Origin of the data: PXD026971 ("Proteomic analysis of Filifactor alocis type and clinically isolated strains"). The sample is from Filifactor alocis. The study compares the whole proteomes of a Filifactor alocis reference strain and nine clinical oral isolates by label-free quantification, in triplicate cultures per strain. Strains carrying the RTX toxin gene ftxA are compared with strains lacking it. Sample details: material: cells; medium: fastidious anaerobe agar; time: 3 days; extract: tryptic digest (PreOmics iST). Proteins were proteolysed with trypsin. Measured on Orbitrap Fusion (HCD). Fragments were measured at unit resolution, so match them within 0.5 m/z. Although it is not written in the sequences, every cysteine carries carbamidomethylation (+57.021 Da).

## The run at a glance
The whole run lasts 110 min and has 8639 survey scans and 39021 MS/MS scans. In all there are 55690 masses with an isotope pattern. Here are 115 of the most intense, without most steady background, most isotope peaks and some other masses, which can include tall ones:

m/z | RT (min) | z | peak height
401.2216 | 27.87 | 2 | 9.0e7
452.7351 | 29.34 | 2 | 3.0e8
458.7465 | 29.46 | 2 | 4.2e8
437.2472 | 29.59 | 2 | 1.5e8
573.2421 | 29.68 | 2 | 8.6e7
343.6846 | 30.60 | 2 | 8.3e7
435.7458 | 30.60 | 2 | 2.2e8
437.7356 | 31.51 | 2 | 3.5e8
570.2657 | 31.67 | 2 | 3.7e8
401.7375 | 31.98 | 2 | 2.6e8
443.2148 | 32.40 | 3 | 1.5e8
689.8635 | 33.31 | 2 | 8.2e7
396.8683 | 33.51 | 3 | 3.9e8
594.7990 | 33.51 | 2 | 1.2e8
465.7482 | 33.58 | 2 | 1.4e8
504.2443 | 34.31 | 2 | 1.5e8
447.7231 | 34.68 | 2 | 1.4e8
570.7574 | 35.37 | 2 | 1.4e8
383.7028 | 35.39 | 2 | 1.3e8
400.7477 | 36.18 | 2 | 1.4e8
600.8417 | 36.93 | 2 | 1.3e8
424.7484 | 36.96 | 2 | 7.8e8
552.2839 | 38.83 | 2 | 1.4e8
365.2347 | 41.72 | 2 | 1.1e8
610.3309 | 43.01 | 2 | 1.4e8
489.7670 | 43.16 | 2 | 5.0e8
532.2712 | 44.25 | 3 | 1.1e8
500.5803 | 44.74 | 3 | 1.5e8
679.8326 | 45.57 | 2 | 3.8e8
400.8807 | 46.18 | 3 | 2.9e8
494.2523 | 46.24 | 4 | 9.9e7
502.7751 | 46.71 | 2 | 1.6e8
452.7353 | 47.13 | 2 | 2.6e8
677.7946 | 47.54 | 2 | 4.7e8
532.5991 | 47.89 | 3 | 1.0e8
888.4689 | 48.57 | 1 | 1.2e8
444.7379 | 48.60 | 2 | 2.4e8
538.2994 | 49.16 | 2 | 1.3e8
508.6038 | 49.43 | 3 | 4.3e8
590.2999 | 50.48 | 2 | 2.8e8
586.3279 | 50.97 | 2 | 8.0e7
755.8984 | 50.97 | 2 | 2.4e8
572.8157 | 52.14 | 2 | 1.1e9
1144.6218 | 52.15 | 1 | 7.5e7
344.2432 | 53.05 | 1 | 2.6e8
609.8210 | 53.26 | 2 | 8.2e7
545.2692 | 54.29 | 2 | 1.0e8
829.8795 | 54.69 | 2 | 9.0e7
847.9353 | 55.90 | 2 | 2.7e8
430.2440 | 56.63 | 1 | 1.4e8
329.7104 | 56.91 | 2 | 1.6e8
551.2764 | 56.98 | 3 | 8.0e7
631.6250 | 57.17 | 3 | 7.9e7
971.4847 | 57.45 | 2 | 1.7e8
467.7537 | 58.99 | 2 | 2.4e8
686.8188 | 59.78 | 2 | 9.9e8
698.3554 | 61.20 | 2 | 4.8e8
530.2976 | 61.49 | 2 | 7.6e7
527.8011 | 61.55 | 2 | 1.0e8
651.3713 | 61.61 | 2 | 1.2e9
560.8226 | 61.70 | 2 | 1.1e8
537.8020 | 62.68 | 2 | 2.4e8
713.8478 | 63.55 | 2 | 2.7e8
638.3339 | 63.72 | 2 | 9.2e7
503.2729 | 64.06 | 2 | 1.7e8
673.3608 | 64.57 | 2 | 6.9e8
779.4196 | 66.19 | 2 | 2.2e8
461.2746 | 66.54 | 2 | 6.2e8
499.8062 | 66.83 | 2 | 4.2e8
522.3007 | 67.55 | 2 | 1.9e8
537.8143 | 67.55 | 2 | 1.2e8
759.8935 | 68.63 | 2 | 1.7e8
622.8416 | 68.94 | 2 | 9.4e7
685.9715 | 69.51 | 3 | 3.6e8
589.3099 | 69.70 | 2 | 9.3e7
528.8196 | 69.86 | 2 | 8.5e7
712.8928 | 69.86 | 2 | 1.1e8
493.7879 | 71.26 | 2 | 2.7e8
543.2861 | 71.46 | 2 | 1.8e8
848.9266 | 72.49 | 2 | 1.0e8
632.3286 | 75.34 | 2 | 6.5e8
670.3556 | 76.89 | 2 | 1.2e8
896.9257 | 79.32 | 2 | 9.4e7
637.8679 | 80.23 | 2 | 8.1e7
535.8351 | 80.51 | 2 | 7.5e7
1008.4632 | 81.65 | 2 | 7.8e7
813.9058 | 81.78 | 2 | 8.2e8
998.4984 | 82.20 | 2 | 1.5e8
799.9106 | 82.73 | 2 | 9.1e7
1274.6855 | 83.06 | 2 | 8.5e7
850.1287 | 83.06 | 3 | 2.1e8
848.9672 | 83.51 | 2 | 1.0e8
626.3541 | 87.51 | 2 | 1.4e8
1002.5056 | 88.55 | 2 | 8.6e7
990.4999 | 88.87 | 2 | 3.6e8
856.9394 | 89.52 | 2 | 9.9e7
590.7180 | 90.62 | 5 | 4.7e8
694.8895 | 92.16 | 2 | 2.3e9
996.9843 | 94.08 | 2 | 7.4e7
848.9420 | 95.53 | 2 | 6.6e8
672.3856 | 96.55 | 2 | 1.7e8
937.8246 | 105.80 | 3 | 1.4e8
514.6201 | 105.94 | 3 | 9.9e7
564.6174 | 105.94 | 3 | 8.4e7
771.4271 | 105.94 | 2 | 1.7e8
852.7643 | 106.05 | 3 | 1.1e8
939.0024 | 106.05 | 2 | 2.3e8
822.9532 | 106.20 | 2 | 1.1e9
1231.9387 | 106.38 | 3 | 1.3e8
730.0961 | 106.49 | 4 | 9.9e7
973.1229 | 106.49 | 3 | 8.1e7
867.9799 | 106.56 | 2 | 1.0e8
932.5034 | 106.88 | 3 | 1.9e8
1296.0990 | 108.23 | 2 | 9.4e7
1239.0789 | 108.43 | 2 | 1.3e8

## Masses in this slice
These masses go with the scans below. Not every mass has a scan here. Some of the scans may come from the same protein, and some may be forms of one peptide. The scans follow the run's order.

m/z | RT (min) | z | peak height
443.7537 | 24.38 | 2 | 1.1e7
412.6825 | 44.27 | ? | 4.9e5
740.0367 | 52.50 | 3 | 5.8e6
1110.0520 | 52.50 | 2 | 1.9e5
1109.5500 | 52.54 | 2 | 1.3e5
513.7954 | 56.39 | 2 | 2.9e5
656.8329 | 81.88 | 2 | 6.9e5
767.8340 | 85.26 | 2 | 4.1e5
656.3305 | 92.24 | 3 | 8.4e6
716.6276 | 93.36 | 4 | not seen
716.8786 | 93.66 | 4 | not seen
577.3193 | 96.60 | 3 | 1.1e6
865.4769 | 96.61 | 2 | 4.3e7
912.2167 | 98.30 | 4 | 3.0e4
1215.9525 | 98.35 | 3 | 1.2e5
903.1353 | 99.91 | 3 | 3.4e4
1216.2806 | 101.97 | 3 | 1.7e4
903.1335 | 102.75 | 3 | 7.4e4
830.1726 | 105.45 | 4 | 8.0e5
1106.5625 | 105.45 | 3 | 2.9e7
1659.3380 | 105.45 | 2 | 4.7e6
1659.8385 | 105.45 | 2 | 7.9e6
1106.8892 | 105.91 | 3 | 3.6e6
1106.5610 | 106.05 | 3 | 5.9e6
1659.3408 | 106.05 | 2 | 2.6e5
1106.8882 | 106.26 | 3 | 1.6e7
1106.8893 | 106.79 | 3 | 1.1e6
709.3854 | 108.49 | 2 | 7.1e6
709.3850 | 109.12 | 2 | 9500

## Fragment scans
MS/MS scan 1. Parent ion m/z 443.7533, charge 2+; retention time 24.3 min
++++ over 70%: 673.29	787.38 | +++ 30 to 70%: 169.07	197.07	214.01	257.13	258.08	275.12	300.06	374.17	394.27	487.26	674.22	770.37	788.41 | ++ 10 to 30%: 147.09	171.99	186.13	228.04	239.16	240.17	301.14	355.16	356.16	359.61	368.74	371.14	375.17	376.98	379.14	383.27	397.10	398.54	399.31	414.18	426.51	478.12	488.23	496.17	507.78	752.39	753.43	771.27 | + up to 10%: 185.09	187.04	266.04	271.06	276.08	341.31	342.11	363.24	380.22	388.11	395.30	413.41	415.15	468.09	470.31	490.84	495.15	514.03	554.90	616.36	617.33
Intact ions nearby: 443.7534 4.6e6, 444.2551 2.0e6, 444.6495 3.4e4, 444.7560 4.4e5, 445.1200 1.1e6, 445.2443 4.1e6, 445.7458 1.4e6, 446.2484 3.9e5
Match: VNGELVQK
Probability: 99%
Source protein: Acetylglutamate kinase (argB, D6GTX9)
Peak identities: y7 787.38, y6 673.29, y2 275.12, y4 487.26, y7++ 394.27, y3 374.17, y6 iso1 674.22, b2-NH3 197.07, y7 iso1 788.41, b2 214.01, y2-H2O 257.13, y1 147.09, a2 186.13, b5-NH3 496.17, y4 iso1 488.23, y3 iso1 375.17, y5 616.36, b3 271.06, b5-H2O 495.15

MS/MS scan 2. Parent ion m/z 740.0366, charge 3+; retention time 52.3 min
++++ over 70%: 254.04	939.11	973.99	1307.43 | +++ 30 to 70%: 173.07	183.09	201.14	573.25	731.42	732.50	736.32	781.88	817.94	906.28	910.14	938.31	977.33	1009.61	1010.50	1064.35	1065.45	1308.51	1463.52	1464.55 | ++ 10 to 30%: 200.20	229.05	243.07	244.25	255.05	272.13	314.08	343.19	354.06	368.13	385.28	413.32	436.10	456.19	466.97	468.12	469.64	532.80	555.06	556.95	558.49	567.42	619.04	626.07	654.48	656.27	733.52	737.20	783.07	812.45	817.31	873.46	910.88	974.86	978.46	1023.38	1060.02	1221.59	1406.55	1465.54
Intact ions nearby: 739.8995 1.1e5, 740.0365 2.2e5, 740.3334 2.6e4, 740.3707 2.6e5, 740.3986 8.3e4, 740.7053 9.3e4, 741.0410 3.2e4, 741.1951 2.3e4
Match: VTAAGGQAVGVSGVSAGIYHCEK
Probability: 99%
Source protein: Acetylglutamate kinase (argB, D6GTX9)
Peak identities: y12 1307.43, b3-H2O 254.04, y20++ 973.99, b2 201.14, y14 1463.52, y9 1064.35, y14++ 732.50, b2-H2O 183.09, a2 173.07, y15++ 781.88, y21++ 1009.61, y19++ 938.31, y18++ 910.14, y8 977.33, y9 iso1 1065.45, y7 906.28, y5 736.32, y12 iso1 1308.51, y14 iso1 1464.55, y4 573.25, y16++ 817.31, y12++ 654.48, y22++ 1060.02, b3 272.13, y9++ 532.80, b10 812.45, y8 iso1 978.46, y3 436.10, y13 1406.55, b11++ 456.19, y4-H2O 555.06, y13+++ 469.64, y19+++ 626.07, b8 656.27, b4 343.19, y5 iso1 737.20, b6++ 229.05

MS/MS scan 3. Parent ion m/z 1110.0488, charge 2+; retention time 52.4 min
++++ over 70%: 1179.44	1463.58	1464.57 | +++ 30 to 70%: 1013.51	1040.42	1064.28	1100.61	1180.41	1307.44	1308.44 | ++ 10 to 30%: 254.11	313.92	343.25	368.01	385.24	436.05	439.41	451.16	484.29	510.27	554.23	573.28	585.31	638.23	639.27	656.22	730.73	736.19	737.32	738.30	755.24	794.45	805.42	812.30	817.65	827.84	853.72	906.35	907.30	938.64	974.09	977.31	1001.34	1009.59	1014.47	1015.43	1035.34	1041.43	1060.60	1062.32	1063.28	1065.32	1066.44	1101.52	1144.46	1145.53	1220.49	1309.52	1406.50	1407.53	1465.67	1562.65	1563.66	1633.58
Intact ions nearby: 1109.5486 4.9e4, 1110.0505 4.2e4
Match: VTAAGGQAVGVSGVSAGIYHCEK isolated at M+1
Probability: 99%
Source protein: Acetylglutamate kinase (argB, D6GTX9)
Peak identities: y14 1463.58, y14 iso1 1464.57, y12 1307.44, y12 iso1 1308.44, p-H2O++ 1100.61, y9 1064.28, b8 656.22, y21++ 1009.59, y4 573.28, y20++ 974.09, y15 1562.65, y11 1220.49, y7 906.35, b9-H2O 737.32, y15 iso1 1563.66, y5 736.19, b8-H2O 638.23, y9 iso1 1065.32, y16 1633.58, b7 585.31, b9 755.24, y19++ 938.64, y3 436.05, y7 iso1 907.30, b10 812.30, y8 977.31, b3-H2O 254.11, y13 1406.50

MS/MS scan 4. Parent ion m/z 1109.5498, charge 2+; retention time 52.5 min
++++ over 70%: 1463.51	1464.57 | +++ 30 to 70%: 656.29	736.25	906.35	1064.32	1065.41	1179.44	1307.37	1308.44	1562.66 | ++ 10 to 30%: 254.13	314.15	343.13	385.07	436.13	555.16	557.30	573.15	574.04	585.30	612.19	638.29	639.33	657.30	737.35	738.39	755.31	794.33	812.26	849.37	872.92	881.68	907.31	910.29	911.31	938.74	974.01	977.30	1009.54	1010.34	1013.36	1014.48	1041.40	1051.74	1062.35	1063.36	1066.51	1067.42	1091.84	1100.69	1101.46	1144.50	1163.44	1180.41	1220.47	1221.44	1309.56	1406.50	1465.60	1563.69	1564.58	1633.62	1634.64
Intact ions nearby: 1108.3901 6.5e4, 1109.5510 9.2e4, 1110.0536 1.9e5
Same neutral mass as scan 2, at another charge and at about the same time. The peaks in common include that scan's y7, y8, y9, y12, y13, y14, y20++ and y21++.
Match: VTAAGGQAVGVSGVSAGIYHCEK
Probability: 99%
Source protein: Acetylglutamate kinase (argB, D6GTX9)
Peak identities: y14 1463.51, y14 iso1 1464.57, y12 1307.37, y9 1064.32, y12 iso1 1308.44, b8 656.29, y5 736.25, y7 906.35, y15 1562.66, p-H2O++ 1100.69, y15 iso1 1563.69, y4 573.15, b7 585.30, y20++ 974.01, y11 1220.47, y13 1406.50, b8-H2O 638.29, y16 1633.62, y21++ 1009.54, y11 iso1 1221.44, b9 755.31, y16 iso1 1634.64, a7 557.30, y3 436.13, b10 812.26, y17++ 881.68, y8 977.30, b3-H2O 254.13, b10-H2O 794.33, y7 iso1 907.31, y4-H2O 555.16, y10 1163.44, b8 iso1 657.30, y6 849.37, b4 343.13

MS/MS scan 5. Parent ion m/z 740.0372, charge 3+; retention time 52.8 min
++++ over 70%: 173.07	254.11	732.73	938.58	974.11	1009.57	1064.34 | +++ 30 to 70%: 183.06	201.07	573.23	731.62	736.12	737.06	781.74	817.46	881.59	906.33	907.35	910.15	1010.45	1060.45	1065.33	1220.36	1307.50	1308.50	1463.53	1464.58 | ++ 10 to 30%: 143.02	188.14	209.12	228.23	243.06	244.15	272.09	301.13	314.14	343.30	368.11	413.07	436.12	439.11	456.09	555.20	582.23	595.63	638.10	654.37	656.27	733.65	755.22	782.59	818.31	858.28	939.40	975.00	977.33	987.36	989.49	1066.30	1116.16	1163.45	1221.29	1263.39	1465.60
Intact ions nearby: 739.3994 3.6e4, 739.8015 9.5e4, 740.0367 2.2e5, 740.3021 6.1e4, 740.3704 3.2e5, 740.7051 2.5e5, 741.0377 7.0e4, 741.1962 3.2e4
The same precursor as scan 2 and at about the same time. The peaks in common include that scan's y14, y15++, y16++, y18++, y19++, y20++, y21++ and y22++.
Match: VTAAGGQAVGVSGVSAGIYHCEK
Probability: 99%
Source protein: Acetylglutamate kinase (argB, D6GTX9)
Peak identities: y9 1064.34, a2 173.07, b3-H2O 254.11, y21++ 1009.57, y20++ 974.11, y19++ 938.58, y14++ or b18-H2O++ 732.73, b2-H2O 183.06, y14 1463.53, y16++ 817.46, y12 1307.50, y18++ 910.15, y22++ 1060.45, y12 iso1 1308.50, y7 906.33, b2 201.07, y4 573.23, y11 1220.36, y14 iso1 1464.58, y5 736.12, y15++ 781.74, y9 iso1 1065.33, y17++ 881.59, y7 iso1 907.35, b6-H2O 439.11, y11 iso1 1221.29, y4-H2O 555.20, a3 244.15, y12++ 654.37, b11++ 456.09, b8-H2O 638.10, y8 977.33, y3 436.12, b8 656.27, y10 1163.45, b9 755.22, b4 343.30, b3 272.09

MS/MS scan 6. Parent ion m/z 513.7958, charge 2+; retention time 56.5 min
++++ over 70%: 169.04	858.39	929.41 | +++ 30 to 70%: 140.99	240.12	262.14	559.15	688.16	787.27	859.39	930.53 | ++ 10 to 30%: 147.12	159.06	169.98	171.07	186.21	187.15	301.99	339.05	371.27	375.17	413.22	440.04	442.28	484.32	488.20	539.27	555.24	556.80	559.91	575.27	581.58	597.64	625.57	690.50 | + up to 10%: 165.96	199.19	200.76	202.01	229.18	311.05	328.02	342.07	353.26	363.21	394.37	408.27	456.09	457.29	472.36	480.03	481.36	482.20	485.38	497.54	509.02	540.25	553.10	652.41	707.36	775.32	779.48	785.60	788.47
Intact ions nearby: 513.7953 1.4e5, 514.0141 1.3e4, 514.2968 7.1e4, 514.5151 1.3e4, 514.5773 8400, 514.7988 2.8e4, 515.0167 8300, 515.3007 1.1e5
Match: PAAVEALIDK
Probability: 99%
Source protein: Acetylglutamate kinase (argB, D6GTX9)
Peak identities: b2 169.04, y8 858.39, y9 929.41, y8 iso1 859.39, y7 787.27, b3 240.12, y2 262.14, a2 140.99, y6 688.16, y9 iso1 930.53, y5 559.15, y1 147.12, y3 375.17, b4 339.05, y4 488.20, b6 539.27, b7 652.41, a4 311.05, y7++ 394.37

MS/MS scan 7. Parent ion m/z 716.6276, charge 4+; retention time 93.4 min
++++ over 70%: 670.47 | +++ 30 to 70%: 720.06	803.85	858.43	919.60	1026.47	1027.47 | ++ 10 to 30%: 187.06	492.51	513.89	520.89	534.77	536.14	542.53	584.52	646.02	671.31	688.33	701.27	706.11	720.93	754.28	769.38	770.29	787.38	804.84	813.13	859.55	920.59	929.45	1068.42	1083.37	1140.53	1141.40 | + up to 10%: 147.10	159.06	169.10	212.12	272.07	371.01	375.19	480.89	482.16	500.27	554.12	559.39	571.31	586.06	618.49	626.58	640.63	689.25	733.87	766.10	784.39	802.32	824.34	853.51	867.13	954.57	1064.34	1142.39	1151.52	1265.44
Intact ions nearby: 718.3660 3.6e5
Compared with scan 6, the neutral mass is about 1836.90 Da heavier. Shared peaks include that scan's y1, y3, y5, y6, y7, y8 and y9.
Match: RKSDVDYGFVGDVVSVNPAAVEALIDK
Probability: 99%
Source protein: Acetylglutamate kinase (argB, D6GTX9)
Peak identities: b12++ 670.47, y10 1026.47, b13++ 720.06, b15-H2O++ 803.85, b17++ 919.60, y8 858.43, y10 iso1 1027.47, y10++ 513.89, y11 1140.53, y7 787.38, b15++ 813.13, b10++ 584.52, b15+++ 542.53, b3++ 187.06, b14++ or y7-H2O 769.38, y9 929.45, y8 iso1 859.55, y6 688.33, b9++ 534.77, b9 1068.42, b6 701.27, y3 375.19, y1 147.10, b16-H2O++ 853.51, y6 iso1 689.25, y5 559.39

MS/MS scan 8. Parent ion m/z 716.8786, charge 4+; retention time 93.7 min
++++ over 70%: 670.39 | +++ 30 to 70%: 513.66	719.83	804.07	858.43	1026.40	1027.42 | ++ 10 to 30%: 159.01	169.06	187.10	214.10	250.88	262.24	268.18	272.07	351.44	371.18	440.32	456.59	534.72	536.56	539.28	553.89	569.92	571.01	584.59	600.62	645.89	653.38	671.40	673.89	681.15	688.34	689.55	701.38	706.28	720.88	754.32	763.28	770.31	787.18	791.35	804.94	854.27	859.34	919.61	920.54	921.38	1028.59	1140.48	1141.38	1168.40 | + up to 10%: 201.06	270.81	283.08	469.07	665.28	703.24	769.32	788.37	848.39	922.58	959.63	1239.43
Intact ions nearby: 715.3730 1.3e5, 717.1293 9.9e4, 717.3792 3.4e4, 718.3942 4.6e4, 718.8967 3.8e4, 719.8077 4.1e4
Match: RKSDVDYGFVGDVVSVNPAAVEALIDK isolated at M+1
Probability: 99%
Source protein: Acetylglutamate kinase (argB, D6GTX9)
Peak identities: b12++ 670.39, y10 1026.40, y10 iso1 1027.42, b13++ 719.83, b15-H2O++ 804.07, y8 858.43, y10++ or b14+++ 513.66, y7 787.18, b17++ 919.61, y8 iso1 859.34, y11 1140.48, y7-NH3 770.31, b9++ 534.72, y11 iso1 1141.38, y6 688.34, b6 701.38, b4-H2O 469.07, y12 1239.43, y7 iso1 788.37

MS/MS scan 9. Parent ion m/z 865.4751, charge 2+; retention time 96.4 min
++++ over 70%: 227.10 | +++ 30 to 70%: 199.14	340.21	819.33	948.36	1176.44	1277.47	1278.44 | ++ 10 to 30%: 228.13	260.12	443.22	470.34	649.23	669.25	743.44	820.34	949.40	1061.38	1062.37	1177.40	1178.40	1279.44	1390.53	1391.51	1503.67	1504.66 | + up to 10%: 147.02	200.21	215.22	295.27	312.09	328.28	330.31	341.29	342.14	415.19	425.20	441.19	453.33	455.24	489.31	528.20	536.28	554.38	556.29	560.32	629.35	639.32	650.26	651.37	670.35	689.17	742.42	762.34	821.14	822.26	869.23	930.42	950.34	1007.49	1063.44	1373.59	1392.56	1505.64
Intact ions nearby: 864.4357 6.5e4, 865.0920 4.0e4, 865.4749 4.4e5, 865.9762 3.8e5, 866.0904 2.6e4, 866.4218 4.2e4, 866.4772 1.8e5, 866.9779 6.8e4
Match: LIILTDIEGLCNDIK
Probability: 99%
Source protein: Acetylglutamate kinase (argB, D6GTX9)
Peak identities: b2 227.10, y11 1277.47, a2 199.14, b3 340.21, y7 819.33, y8 948.36, y11 iso1 1278.44, y10 1176.44, y12 1390.53, y10 iso1 1177.40, y9 1061.38, y7 iso1 820.34, y12 iso1 1391.51, y8 iso1 949.40, y5 649.23, y9 iso1 1062.37, y13 1503.67, b6 669.25, y13 iso1 1504.66, y13-H2O++ 743.44, y2 260.12, a4 425.20, b6-H2O 651.37, y4 489.31, b4 453.33, y6 762.34, y8-H2O 930.42, y1 147.02, b5-H2O 536.28, b5 554.38, b6 iso1 670.35, y12-NH3 1373.59, y5 iso1 650.26, a3 312.09, y11++ 639.32

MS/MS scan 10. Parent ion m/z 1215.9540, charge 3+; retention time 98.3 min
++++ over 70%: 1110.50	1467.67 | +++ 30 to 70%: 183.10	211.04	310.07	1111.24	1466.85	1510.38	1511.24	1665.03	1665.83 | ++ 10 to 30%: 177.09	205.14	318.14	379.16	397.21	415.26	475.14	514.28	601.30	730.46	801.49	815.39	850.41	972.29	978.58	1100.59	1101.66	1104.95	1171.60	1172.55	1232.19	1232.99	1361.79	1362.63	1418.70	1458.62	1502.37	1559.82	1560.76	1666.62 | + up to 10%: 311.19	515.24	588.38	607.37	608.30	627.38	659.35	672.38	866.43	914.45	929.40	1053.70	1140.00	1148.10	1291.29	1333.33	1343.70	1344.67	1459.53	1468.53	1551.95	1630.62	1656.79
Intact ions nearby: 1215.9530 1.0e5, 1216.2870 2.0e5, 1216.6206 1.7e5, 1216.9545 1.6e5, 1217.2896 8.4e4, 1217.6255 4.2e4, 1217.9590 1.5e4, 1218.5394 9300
Match: GFIPIVSPIGSDGQGNSYNINGDTAAGELAAALKAEK
Probability: 99%
Source protein: Acetylglutamate kinase (argB, D6GTX9)
Peak identities: y34+++ 1110.50, y30++ 1466.85, y31++ 1510.38, y22++ 1111.24, y34++ 1665.03, b2 205.14, b4-H2O 397.21, y28++ 1361.79, y25++ 1232.19, b4 415.26, y32++ 1559.82, b3 318.14, y12 1171.60, y8 801.49, b30++ or y15 1458.62, y7 730.46, y11 1100.59, a2 177.09, y4 475.14, y12 iso1 1172.55, y17++ 815.39, y9 914.45, y27++ 1333.33, y19++ 929.40, b6 627.38, y23++ 1140.00, y35+++ 1148.10, y14++ 672.38, y34-NH3++ 1656.79, y5 588.38, y14 1343.70, y6 659.35

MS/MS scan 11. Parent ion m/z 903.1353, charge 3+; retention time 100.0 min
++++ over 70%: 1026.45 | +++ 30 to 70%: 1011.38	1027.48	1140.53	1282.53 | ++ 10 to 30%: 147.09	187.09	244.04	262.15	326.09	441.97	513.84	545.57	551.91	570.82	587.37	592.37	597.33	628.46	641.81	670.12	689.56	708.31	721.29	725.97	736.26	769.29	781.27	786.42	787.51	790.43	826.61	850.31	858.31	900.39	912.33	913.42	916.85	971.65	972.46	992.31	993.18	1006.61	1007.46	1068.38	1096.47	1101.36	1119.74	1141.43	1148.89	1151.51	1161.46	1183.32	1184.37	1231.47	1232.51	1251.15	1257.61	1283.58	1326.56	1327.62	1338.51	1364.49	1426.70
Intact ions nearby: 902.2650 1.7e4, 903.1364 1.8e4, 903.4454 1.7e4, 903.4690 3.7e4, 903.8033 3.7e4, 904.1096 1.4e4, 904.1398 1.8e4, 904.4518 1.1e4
Relative to scan 7, the neutral mass is about 156.10 Da lighter. The peaks in common include scan 7's y1, y7, y8, y10, y10++ and y11. Shifted by that mass, divided by the ion's charge: scan 7's b9 to 912.33 (b8 here), b12++ to 592.37 (b11++ here), b13++ to 641.81 (b12++ here).
Match: KSDVDYGFVGDVVSVNPAAVEALIDK
Probability: 99%
Source protein: Acetylglutamate kinase (argB, D6GTX9)
Peak identities: y10 1026.45, y10 iso1 1027.48, y11 1140.53, b12 1282.53, b9 1011.38, y13 1326.56, y8 858.31, y2-H2O 244.04, b10 1068.38, y11 iso1 1141.43, b11 1183.32, b8 912.33, b6 708.31, y10++ 513.84, y7 787.51, b11 iso1 1184.37, y13 iso1 1327.62, b12 iso1 1283.58, y2 262.15, y19++ 972.46, b14-H2O++ 725.97, y11++ 570.82, b11++ 592.37, y1 147.09, b12++ 641.81

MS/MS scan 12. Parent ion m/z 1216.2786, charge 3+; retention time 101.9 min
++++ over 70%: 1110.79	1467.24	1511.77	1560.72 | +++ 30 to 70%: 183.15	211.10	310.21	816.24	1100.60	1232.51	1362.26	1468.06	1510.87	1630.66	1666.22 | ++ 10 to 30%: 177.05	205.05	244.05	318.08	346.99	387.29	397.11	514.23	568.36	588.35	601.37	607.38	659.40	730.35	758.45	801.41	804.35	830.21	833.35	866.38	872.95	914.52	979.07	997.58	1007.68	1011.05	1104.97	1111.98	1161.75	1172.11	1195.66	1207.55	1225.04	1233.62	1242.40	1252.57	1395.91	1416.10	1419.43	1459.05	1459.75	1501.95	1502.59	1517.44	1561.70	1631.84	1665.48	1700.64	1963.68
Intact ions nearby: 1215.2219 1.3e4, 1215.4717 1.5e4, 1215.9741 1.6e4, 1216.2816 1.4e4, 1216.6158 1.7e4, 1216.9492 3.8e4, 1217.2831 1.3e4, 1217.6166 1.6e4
Relative to scan 10, this peptide measures about 0.97 Da heavier. Shared peaks include that scan's y9, y11, y25++, y28++, y30++, y31++, y34++ and y34+++.
Match: GFIPIVSPIGSDGQGNSYNIN[+0.9840]GDTAAGELAAALKAEK
Probability: 90%
Source protein: Acetylglutamate kinase (argB, D6GTX9)
Peak identities: y34+++ 1110.79, y30++ 1467.24, y32++ 1560.72, a16 1511.77, y17++ or y25-H2O+++ 816.24, y31++ 1510.87, y25++ 1232.51, y11 1100.60, y28++ 1362.26, y17 1630.66, b3 318.08, b4-H2O 397.11, y34++ 1665.48, y17 iso1 1631.84, a2 177.05, b2 205.05, y16++ 758.45, y8 801.41, y9 914.52, y31+++ 1007.68, y20++ 1011.05, y18++ 872.95, y13 1242.40, y7 730.35, y6 659.40, y5 588.35, y3 346.99

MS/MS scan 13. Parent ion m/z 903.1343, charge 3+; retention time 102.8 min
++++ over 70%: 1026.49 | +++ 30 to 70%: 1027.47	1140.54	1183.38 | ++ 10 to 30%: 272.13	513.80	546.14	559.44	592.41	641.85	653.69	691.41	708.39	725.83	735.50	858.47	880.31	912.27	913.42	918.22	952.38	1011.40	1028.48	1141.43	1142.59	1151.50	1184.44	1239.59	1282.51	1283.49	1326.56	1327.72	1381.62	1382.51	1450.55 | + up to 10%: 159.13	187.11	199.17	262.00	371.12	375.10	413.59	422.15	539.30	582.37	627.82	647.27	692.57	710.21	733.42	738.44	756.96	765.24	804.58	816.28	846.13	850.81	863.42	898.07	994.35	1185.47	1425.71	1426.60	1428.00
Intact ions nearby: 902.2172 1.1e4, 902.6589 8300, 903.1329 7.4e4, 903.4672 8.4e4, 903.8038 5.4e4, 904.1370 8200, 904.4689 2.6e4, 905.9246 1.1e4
Same precursor as scan 11, but 3 min later. Shared peaks include that scan's b12, b12++, y2, y8, y10, y10++, y11 and y13.
Match: KSDVDYGFVGDVVSVNPAAVEALIDK
Probability: 99%
Source protein: Acetylglutamate kinase (argB, D6GTX9)
Peak identities: y10 1026.49, y10 iso1 1027.47, b11 1183.38, y11 1140.54, b11 iso1 1184.44, y10++ 513.80, y11 iso1 1141.43, b11++ 592.41, b12 1282.51, b14-H2O++ 725.83, b9 1011.40, b8 912.27, b13++ 691.41, b14-H2O 1450.55, y13 1326.56, b13 1381.62, b13 iso1 1382.51, y12 1239.59, b8 iso1 913.42, b12++ 641.85, b12 iso1 1283.49, y8 858.47, b19-NH3++ or b19-H2O++ 952.38, y14 1425.71, y3 375.10, y14 iso1 1426.60, b9-NH3 994.35, b7 765.24, y2 262.00, b2-NH3 199.17

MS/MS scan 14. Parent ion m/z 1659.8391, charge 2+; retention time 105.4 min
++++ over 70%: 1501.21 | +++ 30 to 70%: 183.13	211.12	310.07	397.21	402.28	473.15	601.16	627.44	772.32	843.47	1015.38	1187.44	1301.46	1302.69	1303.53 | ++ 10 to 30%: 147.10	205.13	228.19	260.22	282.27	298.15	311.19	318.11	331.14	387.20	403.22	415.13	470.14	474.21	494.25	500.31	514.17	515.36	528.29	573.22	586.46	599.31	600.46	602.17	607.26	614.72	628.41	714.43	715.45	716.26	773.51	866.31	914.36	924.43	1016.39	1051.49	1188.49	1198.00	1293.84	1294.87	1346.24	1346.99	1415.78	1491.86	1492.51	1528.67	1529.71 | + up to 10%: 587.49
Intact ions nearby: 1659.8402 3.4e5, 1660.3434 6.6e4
Match: GFIPIVSPIGSDGQGNSYNINGDTAAGELAAALK isolated at M+1
Probability: 60%
Alternatives: GFIPIVSPIGSDGQGNSYNIN[+0.9840]GDTAAGELAAALK (35%)
Source protein: Acetylglutamate kinase (argB, D6GTX9)
Peak identities, taking the likeliest candidate: y31++ 1501.21, y27++ 1302.69, y8 772.32, y14 1301.46, y13 1187.44, y4 402.28, y9 843.47, y5 473.15, b4-H2O 397.21, b6 627.44, y11 1015.38, b4 415.13, b7 714.43, y6 586.46, y28++ 1346.24, b5 528.29, y8 iso1 773.51, y10 914.36, a6 599.31, y3 331.14, b9 924.43, y11 iso1 1016.39, y16 1528.67, b3 318.11, b6 iso1 628.41, y5 iso1 474.21, y13 iso1 1188.49, a4 387.20, b2 205.13, y2 260.22, a5 500.31, y1 147.10, y16 iso1 1529.71, y4 iso1 403.22, y6 iso1 587.49

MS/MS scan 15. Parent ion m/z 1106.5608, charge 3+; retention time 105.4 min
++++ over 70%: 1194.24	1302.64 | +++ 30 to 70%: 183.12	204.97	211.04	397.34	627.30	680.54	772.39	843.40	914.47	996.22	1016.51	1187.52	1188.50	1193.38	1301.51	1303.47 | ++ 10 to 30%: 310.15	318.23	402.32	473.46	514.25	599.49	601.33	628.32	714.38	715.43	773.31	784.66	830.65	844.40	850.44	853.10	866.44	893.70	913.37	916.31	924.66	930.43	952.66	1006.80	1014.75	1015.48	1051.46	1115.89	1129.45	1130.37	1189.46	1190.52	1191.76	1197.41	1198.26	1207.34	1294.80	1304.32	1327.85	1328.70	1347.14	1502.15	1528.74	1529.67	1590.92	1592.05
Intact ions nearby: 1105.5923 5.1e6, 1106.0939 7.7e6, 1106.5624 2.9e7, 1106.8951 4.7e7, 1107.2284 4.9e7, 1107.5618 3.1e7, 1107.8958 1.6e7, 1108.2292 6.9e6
Compared with scan 10, the neutral mass is about 328.18 Da lighter. The peaks in common include scan 10's b2, b3 and b6. Shifted by that mass, divided by the ion's charge: scan 10's y7 to 402.32 (y4 here), y11 to 772.39 (y8 here), y12 to 843.40 (y9 here), y14 to 1015.48 (y11 here), y28++ to 1197.41 (y25++ here).
Match: GFIPIVSPIGSDGQGNSYNINGDTAAGELAAALK
Probability: 90%
Source protein: Acetylglutamate kinase (argB, D6GTX9)
Peak identities: y27++ 1302.64, y14 1301.51, y10 914.47, y8 772.39, y13 1187.52, y9 843.40, y13 iso1 1188.50, b6 627.30, b2 204.97, y11 1015.48, y4 402.32, y8 iso1 773.31, y9 iso1 844.40, y7 715.43, b32++ 1529.67, b19++ 952.66, y25++ 1197.41, b6 iso1 628.32, b7 714.38, y16 1528.74, b3 318.23

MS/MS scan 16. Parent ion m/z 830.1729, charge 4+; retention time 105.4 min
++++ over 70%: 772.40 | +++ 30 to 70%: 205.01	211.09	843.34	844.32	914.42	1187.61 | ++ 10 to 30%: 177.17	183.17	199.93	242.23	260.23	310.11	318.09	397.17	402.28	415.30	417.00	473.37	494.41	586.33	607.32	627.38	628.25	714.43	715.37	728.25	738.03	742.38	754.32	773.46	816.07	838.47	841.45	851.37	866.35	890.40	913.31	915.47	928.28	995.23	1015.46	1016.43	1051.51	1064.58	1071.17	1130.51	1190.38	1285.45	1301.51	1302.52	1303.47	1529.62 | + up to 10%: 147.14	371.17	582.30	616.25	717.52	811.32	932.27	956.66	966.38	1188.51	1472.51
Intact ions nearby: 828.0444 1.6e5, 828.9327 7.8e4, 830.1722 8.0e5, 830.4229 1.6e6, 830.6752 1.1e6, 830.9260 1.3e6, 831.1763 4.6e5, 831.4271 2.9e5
The same neutral mass as scan 15, in a different charge state and at about the same time. Recurring here: scan 15's y4, y7, y8, y9, y10, y11, y13 and y14.
Match: GFIPIVSPIGSDGQGNSYNINGDTAAGELAAALK
Probability: 99%
Source protein: Acetylglutamate kinase (argB, D6GTX9)
Peak identities: y8 772.40, y9 843.34, y10 914.42, y9 iso1 844.32, y13 1187.61, b2 205.01, y8 iso1 773.46, y14 1301.51, b6 627.38, y10 iso1 915.47, y7 715.37, b7 714.43, y4 402.28, b4-H2O 397.17, y11 1015.46, y5 473.37, y6 586.33, a2 177.17, y14 iso1 1302.52, b3 318.09, y2-H2O 242.23, y11 iso1 1016.43, y18++ 890.40, b4 415.30, b6 iso1 628.25, b32++ 1529.62, y12 1130.51, y2 260.23, y8-H2O 754.32, b8 811.32, y1 147.14, y13 iso1 1188.51

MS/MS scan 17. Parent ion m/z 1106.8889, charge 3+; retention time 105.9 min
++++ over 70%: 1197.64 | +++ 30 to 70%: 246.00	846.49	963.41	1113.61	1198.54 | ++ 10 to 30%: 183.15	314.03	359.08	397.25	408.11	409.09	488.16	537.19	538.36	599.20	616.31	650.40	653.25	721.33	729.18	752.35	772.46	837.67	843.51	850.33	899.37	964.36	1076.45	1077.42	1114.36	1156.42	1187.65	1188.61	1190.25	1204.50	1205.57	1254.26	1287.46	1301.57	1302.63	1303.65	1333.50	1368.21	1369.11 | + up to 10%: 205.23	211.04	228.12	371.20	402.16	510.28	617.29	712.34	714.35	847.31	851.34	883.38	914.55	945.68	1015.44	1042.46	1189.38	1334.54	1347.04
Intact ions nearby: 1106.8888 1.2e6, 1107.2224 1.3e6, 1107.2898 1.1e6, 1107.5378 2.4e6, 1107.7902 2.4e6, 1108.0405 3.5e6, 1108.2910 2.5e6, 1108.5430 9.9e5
Relative to scan 16, this peptide measures about 0.98 Da heavier. Shared peaks include that scan's b2, b7, y4, y8, y9, y10, y11 and y13.
Match: GFIPIVSPIGSDGQGNSYNIN[+0.9840]GDTAAGELAAALK
Probability: 65%
Alternatives: GFIPIVSPIGSDGQGN[+0.9840]SYNINGDTAAGELAAALK (10%); GFIPIVSPIGSDGQGNSYN[+0.9840]INGDTAAGELAAALK (5%); none of these (20%)
Source protein: Acetylglutamate kinase (argB, D6GTX9), if the peptide is right
Peak identities, taking the likeliest candidate: y25++ 1197.64, y12-NH3 1113.61, y17++ 846.49, y14 1302.63, y14 iso1 1303.65, y13 1187.65, b4-H2O 397.25, y9 843.51, y8 772.46, b5-H2O 510.28, y10 914.55, y28++ 1347.04, b2 205.23, y4 402.16, y11 1015.44, b7 714.35

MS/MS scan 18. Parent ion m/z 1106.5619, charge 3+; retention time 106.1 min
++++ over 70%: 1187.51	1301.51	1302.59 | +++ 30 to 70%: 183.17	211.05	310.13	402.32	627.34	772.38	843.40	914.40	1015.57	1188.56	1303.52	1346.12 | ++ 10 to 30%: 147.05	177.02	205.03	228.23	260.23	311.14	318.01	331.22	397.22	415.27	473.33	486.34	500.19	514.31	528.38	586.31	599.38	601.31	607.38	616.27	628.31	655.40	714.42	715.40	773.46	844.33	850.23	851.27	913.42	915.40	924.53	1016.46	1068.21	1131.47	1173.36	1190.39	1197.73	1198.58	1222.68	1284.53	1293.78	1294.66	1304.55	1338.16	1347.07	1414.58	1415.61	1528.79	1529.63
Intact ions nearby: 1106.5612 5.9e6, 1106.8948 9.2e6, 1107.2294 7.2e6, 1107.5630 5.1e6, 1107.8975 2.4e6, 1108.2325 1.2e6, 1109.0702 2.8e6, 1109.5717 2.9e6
Same neutral mass as scan 16, at another charge. The peaks in common include scan 16's y5, y6, y8, y9, y10, y11, y13 and y14.
Match: GFIPIVSPIGSDGQGNSYNINGDTAAGELAAALK
Probability: 99%
Source protein: Acetylglutamate kinase (argB, D6GTX9)
Peak identities: y14 1301.51, y13 1187.51, y8 772.38, y9 843.40, y10 914.40, b6 627.34, y11 1015.57, y28++ 1346.12, y13 iso1 1188.56, y4 402.32, b7 714.42, y9 iso1 844.33, a6 599.38, b4 415.27, y15 1414.58, y6 586.31, y11 iso1 1016.46, y15 iso1 1415.61, y3 331.22, y10 iso1 915.40, y25++ 1197.73, b5 528.38, y5 473.33, b4-H2O 397.22, y14-NH3 1284.53, y8 iso1 773.46, y2 260.23, y22++ 1068.21, b2 205.03, b3 318.01, y16 1528.79, y1 147.05, a2 177.02, b6 iso1 628.31, b9 924.53, b13-H2O 1222.68

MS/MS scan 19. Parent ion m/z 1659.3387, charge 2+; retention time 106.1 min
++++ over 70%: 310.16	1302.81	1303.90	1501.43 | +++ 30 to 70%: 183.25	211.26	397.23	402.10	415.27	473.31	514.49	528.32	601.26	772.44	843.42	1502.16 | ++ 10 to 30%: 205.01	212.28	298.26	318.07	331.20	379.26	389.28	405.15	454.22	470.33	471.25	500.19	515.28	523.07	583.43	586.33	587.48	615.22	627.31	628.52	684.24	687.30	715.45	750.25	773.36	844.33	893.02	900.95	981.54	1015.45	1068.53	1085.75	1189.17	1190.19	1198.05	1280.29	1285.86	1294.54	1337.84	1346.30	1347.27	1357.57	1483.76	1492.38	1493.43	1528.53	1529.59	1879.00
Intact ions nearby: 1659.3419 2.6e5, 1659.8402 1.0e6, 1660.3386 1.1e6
The same neutral mass as scan 16, at another charge. Recurring here: that scan's b6, y4, y5, y6, y7, y8, y9 and y11.
Match: GFIPIVSPIGSDGQGNSYNINGDTAAGELAAALK
Probability: 99%
Source protein: Acetylglutamate kinase (argB, D6GTX9)
Peak identities: y27++ 1302.81, b4 415.27, b5 528.32, y9 843.42, y8 772.44, y4 402.10, b4-H2O 397.23, y5 473.31, b6 627.31, b10 981.54, y11 1015.45, y28++ 1346.30, y6 586.33, y3 331.20, y25++ 1198.05, b3 318.07, b11 1068.53, y8 iso1 773.36, y7 715.45, b2 205.01, a5 500.19

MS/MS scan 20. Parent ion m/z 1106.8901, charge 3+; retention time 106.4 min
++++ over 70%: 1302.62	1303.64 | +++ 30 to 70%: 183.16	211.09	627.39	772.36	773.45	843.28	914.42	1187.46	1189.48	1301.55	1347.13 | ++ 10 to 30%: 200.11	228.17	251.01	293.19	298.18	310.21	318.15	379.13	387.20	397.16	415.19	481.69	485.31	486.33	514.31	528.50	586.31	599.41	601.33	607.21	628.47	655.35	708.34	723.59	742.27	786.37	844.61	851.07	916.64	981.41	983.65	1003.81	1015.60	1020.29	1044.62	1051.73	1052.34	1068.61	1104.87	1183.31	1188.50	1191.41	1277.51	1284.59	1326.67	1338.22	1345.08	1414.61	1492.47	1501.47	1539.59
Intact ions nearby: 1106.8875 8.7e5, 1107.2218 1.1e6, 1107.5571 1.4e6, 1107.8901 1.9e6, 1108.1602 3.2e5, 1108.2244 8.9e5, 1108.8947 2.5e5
Compared with scan 18, the neutral mass is about 0.98 Da heavier. Shared peaks include scan 18's b4, b6, y6, y8, y9, y10, y11 and y13.
Match: GFIPIVSPIGSDGQGNSYNIN[+0.9840]GDTAAGELAAALK
Probability: 60%
Alternatives: GFIPIVSPIGSDGQGN[+0.9840]SYNINGDTAAGELAAALK (10%); GFIPIVSPIGSDGQGNSYN[+0.9840]INGDTAAGELAAALK (5%); none of these (25%)
Source protein: Acetylglutamate kinase (argB, D6GTX9), if the peptide is right
Peak identities, taking the likeliest candidate: y14 1302.62, y14 iso1 1303.64, y13 1187.46, y9 843.28, y28++ 1347.13, y8 772.36, b6 627.39, y10 914.42, y11 1015.60, b4 415.19, y13 iso1 1188.50, b11 or y22++ 1068.61, y14-H2O 1284.59, b4-H2O 397.16, b3 318.15, y15++ 708.34, y6 586.31, b6 iso1 628.47, b29-H2O++ 1414.61, y31++ 1501.47, a4 or y8++ 387.20, b10 981.41

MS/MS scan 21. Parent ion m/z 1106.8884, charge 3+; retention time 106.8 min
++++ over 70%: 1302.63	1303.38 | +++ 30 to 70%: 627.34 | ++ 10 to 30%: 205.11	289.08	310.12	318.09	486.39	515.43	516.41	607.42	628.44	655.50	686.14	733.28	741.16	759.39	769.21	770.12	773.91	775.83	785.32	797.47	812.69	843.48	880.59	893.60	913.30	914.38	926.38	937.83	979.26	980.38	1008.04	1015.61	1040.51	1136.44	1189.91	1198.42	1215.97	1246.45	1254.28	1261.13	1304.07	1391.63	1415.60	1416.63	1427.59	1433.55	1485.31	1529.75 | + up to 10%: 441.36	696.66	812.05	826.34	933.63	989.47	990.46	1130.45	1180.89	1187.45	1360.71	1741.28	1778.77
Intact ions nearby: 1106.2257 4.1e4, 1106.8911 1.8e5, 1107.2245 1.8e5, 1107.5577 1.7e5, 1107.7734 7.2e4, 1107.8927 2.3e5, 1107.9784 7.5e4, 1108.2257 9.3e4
Relative to scan 18, this peptide measures about 0.98 Da heavier. Recurring here: that scan's b2, b3, b6, y9, y10 and y11.
Match: GFIPIVSPIGSDGQGNSYNIN[+0.9840]GDTAAGELAAALK
Probability: 90%
Source protein: Acetylglutamate kinase (argB, D6GTX9)
Peak identities: y14 1302.63, b6 627.34, y25++ 1198.42, y10 914.38, y9 843.48, y11 1015.61, y16 1529.75, b6 iso1 628.44, b2 205.11, b3 318.09, y15 1415.60, y12 1130.45

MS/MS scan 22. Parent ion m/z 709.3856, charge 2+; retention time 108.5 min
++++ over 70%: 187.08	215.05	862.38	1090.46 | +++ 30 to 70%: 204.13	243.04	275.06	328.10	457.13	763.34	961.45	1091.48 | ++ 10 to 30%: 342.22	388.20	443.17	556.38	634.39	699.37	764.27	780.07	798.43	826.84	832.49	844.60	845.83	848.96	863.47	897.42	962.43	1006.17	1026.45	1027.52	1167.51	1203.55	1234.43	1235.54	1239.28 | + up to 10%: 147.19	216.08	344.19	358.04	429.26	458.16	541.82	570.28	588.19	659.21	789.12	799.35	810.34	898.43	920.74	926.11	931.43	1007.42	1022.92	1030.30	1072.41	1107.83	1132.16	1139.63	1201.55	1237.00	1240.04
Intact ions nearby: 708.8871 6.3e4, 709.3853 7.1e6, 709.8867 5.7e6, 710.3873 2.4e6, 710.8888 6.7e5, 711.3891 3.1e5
Match: DVIEVVEM[+15.9949]VLAGK
Probability: 99%
Source protein: Acetylglutamate kinase (argB, D6GTX9)
Peak identities: b2 215.05, y8 862.38, a2 187.08, y10 1090.46, b4 457.13, y9 961.45, y3 275.06, y7 763.34, y2 204.13, y10 iso1 1091.48, b3 328.10, y4 388.20, y9 iso1 962.43, y8 iso1 863.47, y6 634.39, y7 iso1 764.27, y11 1203.55, b4 iso1 458.16, a4 429.26, b9 1030.30, y1 147.19, y10-H2O 1072.41, b8 931.43

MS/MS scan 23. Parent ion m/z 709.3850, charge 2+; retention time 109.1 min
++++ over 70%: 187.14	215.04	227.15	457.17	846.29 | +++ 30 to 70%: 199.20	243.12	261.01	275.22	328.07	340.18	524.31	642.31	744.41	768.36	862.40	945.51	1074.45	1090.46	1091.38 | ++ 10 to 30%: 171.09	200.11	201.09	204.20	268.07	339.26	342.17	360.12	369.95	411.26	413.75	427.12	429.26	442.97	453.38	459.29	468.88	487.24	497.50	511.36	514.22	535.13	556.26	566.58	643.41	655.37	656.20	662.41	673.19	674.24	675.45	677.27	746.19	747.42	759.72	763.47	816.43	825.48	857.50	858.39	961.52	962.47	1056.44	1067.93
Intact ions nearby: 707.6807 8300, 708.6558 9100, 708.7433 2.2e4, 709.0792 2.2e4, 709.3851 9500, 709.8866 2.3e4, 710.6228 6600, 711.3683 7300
Same precursor as scan 22. The peaks in common include scan 22's b3, b4, y2, y3, y7, y8, y9 and y10.
Match: DVIEVVEM[+15.9949]VLAGK
Probability: 99%
Source protein: Acetylglutamate kinase (argB, D6GTX9)
Peak identities: b2 215.04, a2 187.14, b4 457.17, y8 862.40, b3 328.07, y3 275.22, y10 1090.46, b5 556.26, a4 429.26, b6 655.37, y9 961.52, y7 763.47, y2 204.20, y5 487.24

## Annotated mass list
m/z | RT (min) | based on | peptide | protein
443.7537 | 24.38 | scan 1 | VNGELVQK | argB
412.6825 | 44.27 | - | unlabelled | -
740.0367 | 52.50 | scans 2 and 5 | VTAAGGQAVGVSGVSAGIYHCEK | argB
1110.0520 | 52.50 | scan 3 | VTAAGGQAVGVSGVSAGIYHCEK isolated at M+1 | argB
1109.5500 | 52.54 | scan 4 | VTAAGGQAVGVSGVSAGIYHCEK | argB
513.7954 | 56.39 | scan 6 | PAAVEALIDK | argB
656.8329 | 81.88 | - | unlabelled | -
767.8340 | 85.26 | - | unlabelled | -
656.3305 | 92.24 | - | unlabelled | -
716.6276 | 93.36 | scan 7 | RKSDVDYGFVGDVVSVNPAAVEALIDK | argB
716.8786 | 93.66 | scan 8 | RKSDVDYGFVGDVVSVNPAAVEALIDK isolated at M+1 | argB
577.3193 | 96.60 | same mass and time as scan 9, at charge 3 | LIILTDIEGLCNDIK | argB
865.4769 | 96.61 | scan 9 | LIILTDIEGLCNDIK | argB
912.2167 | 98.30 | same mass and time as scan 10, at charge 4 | GFIPIVSPIGSDGQGNSYNINGDTAAGELAAALKAEK | argB
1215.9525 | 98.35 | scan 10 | GFIPIVSPIGSDGQGNSYNINGDTAAGELAAALKAEK | argB
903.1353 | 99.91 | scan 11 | KSDVDYGFVGDVVSVNPAAVEALIDK | argB
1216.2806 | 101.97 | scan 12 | GFIPIVSPIGSDGQGNSYNIN[+0.9840]GDTAAGELAAALKAEK | argB
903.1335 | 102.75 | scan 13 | KSDVDYGFVGDVVSVNPAAVEALIDK | argB
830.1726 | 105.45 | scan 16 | GFIPIVSPIGSDGQGNSYNINGDTAAGELAAALK | argB
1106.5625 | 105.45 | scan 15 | GFIPIVSPIGSDGQGNSYNINGDTAAGELAAALK | argB
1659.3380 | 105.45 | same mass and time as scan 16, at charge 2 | GFIPIVSPIGSDGQGNSYNINGDTAAGELAAALK | argB
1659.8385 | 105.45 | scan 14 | GFIPIVSPIGSDGQGNSYNINGDTAAGELAAALK isolated at M+1 (uncertain) | argB
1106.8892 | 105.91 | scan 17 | GFIPIVSPIGSDGQGNSYNIN[+0.9840]GDTAAGELAAALK (uncertain) | argB, if the peptide is right
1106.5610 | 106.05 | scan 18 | GFIPIVSPIGSDGQGNSYNINGDTAAGELAAALK | argB
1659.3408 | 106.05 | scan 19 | GFIPIVSPIGSDGQGNSYNINGDTAAGELAAALK | argB
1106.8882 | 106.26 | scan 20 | GFIPIVSPIGSDGQGNSYNIN[+0.9840]GDTAAGELAAALK (uncertain) | argB, if the peptide is right
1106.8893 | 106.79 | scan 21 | GFIPIVSPIGSDGQGNSYNIN[+0.9840]GDTAAGELAAALK | argB
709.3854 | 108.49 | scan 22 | DVIEVVEM[+15.9949]VLAGK | argB
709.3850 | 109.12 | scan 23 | DVIEVVEM[+15.9949]VLAGK | argB

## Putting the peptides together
- Scans 1, 2, 3, 4, 5, 6, 7, 8, 9, 10, 11, 12, 13, 14, 15, 16, 18, 19, 21, 22 and 23: 9 peptides of Acetylglutamate kinase (argB, D6GTX9). These scans cover residues 91-213 of its 293 residues. Scans 17 and 20 may belong here too.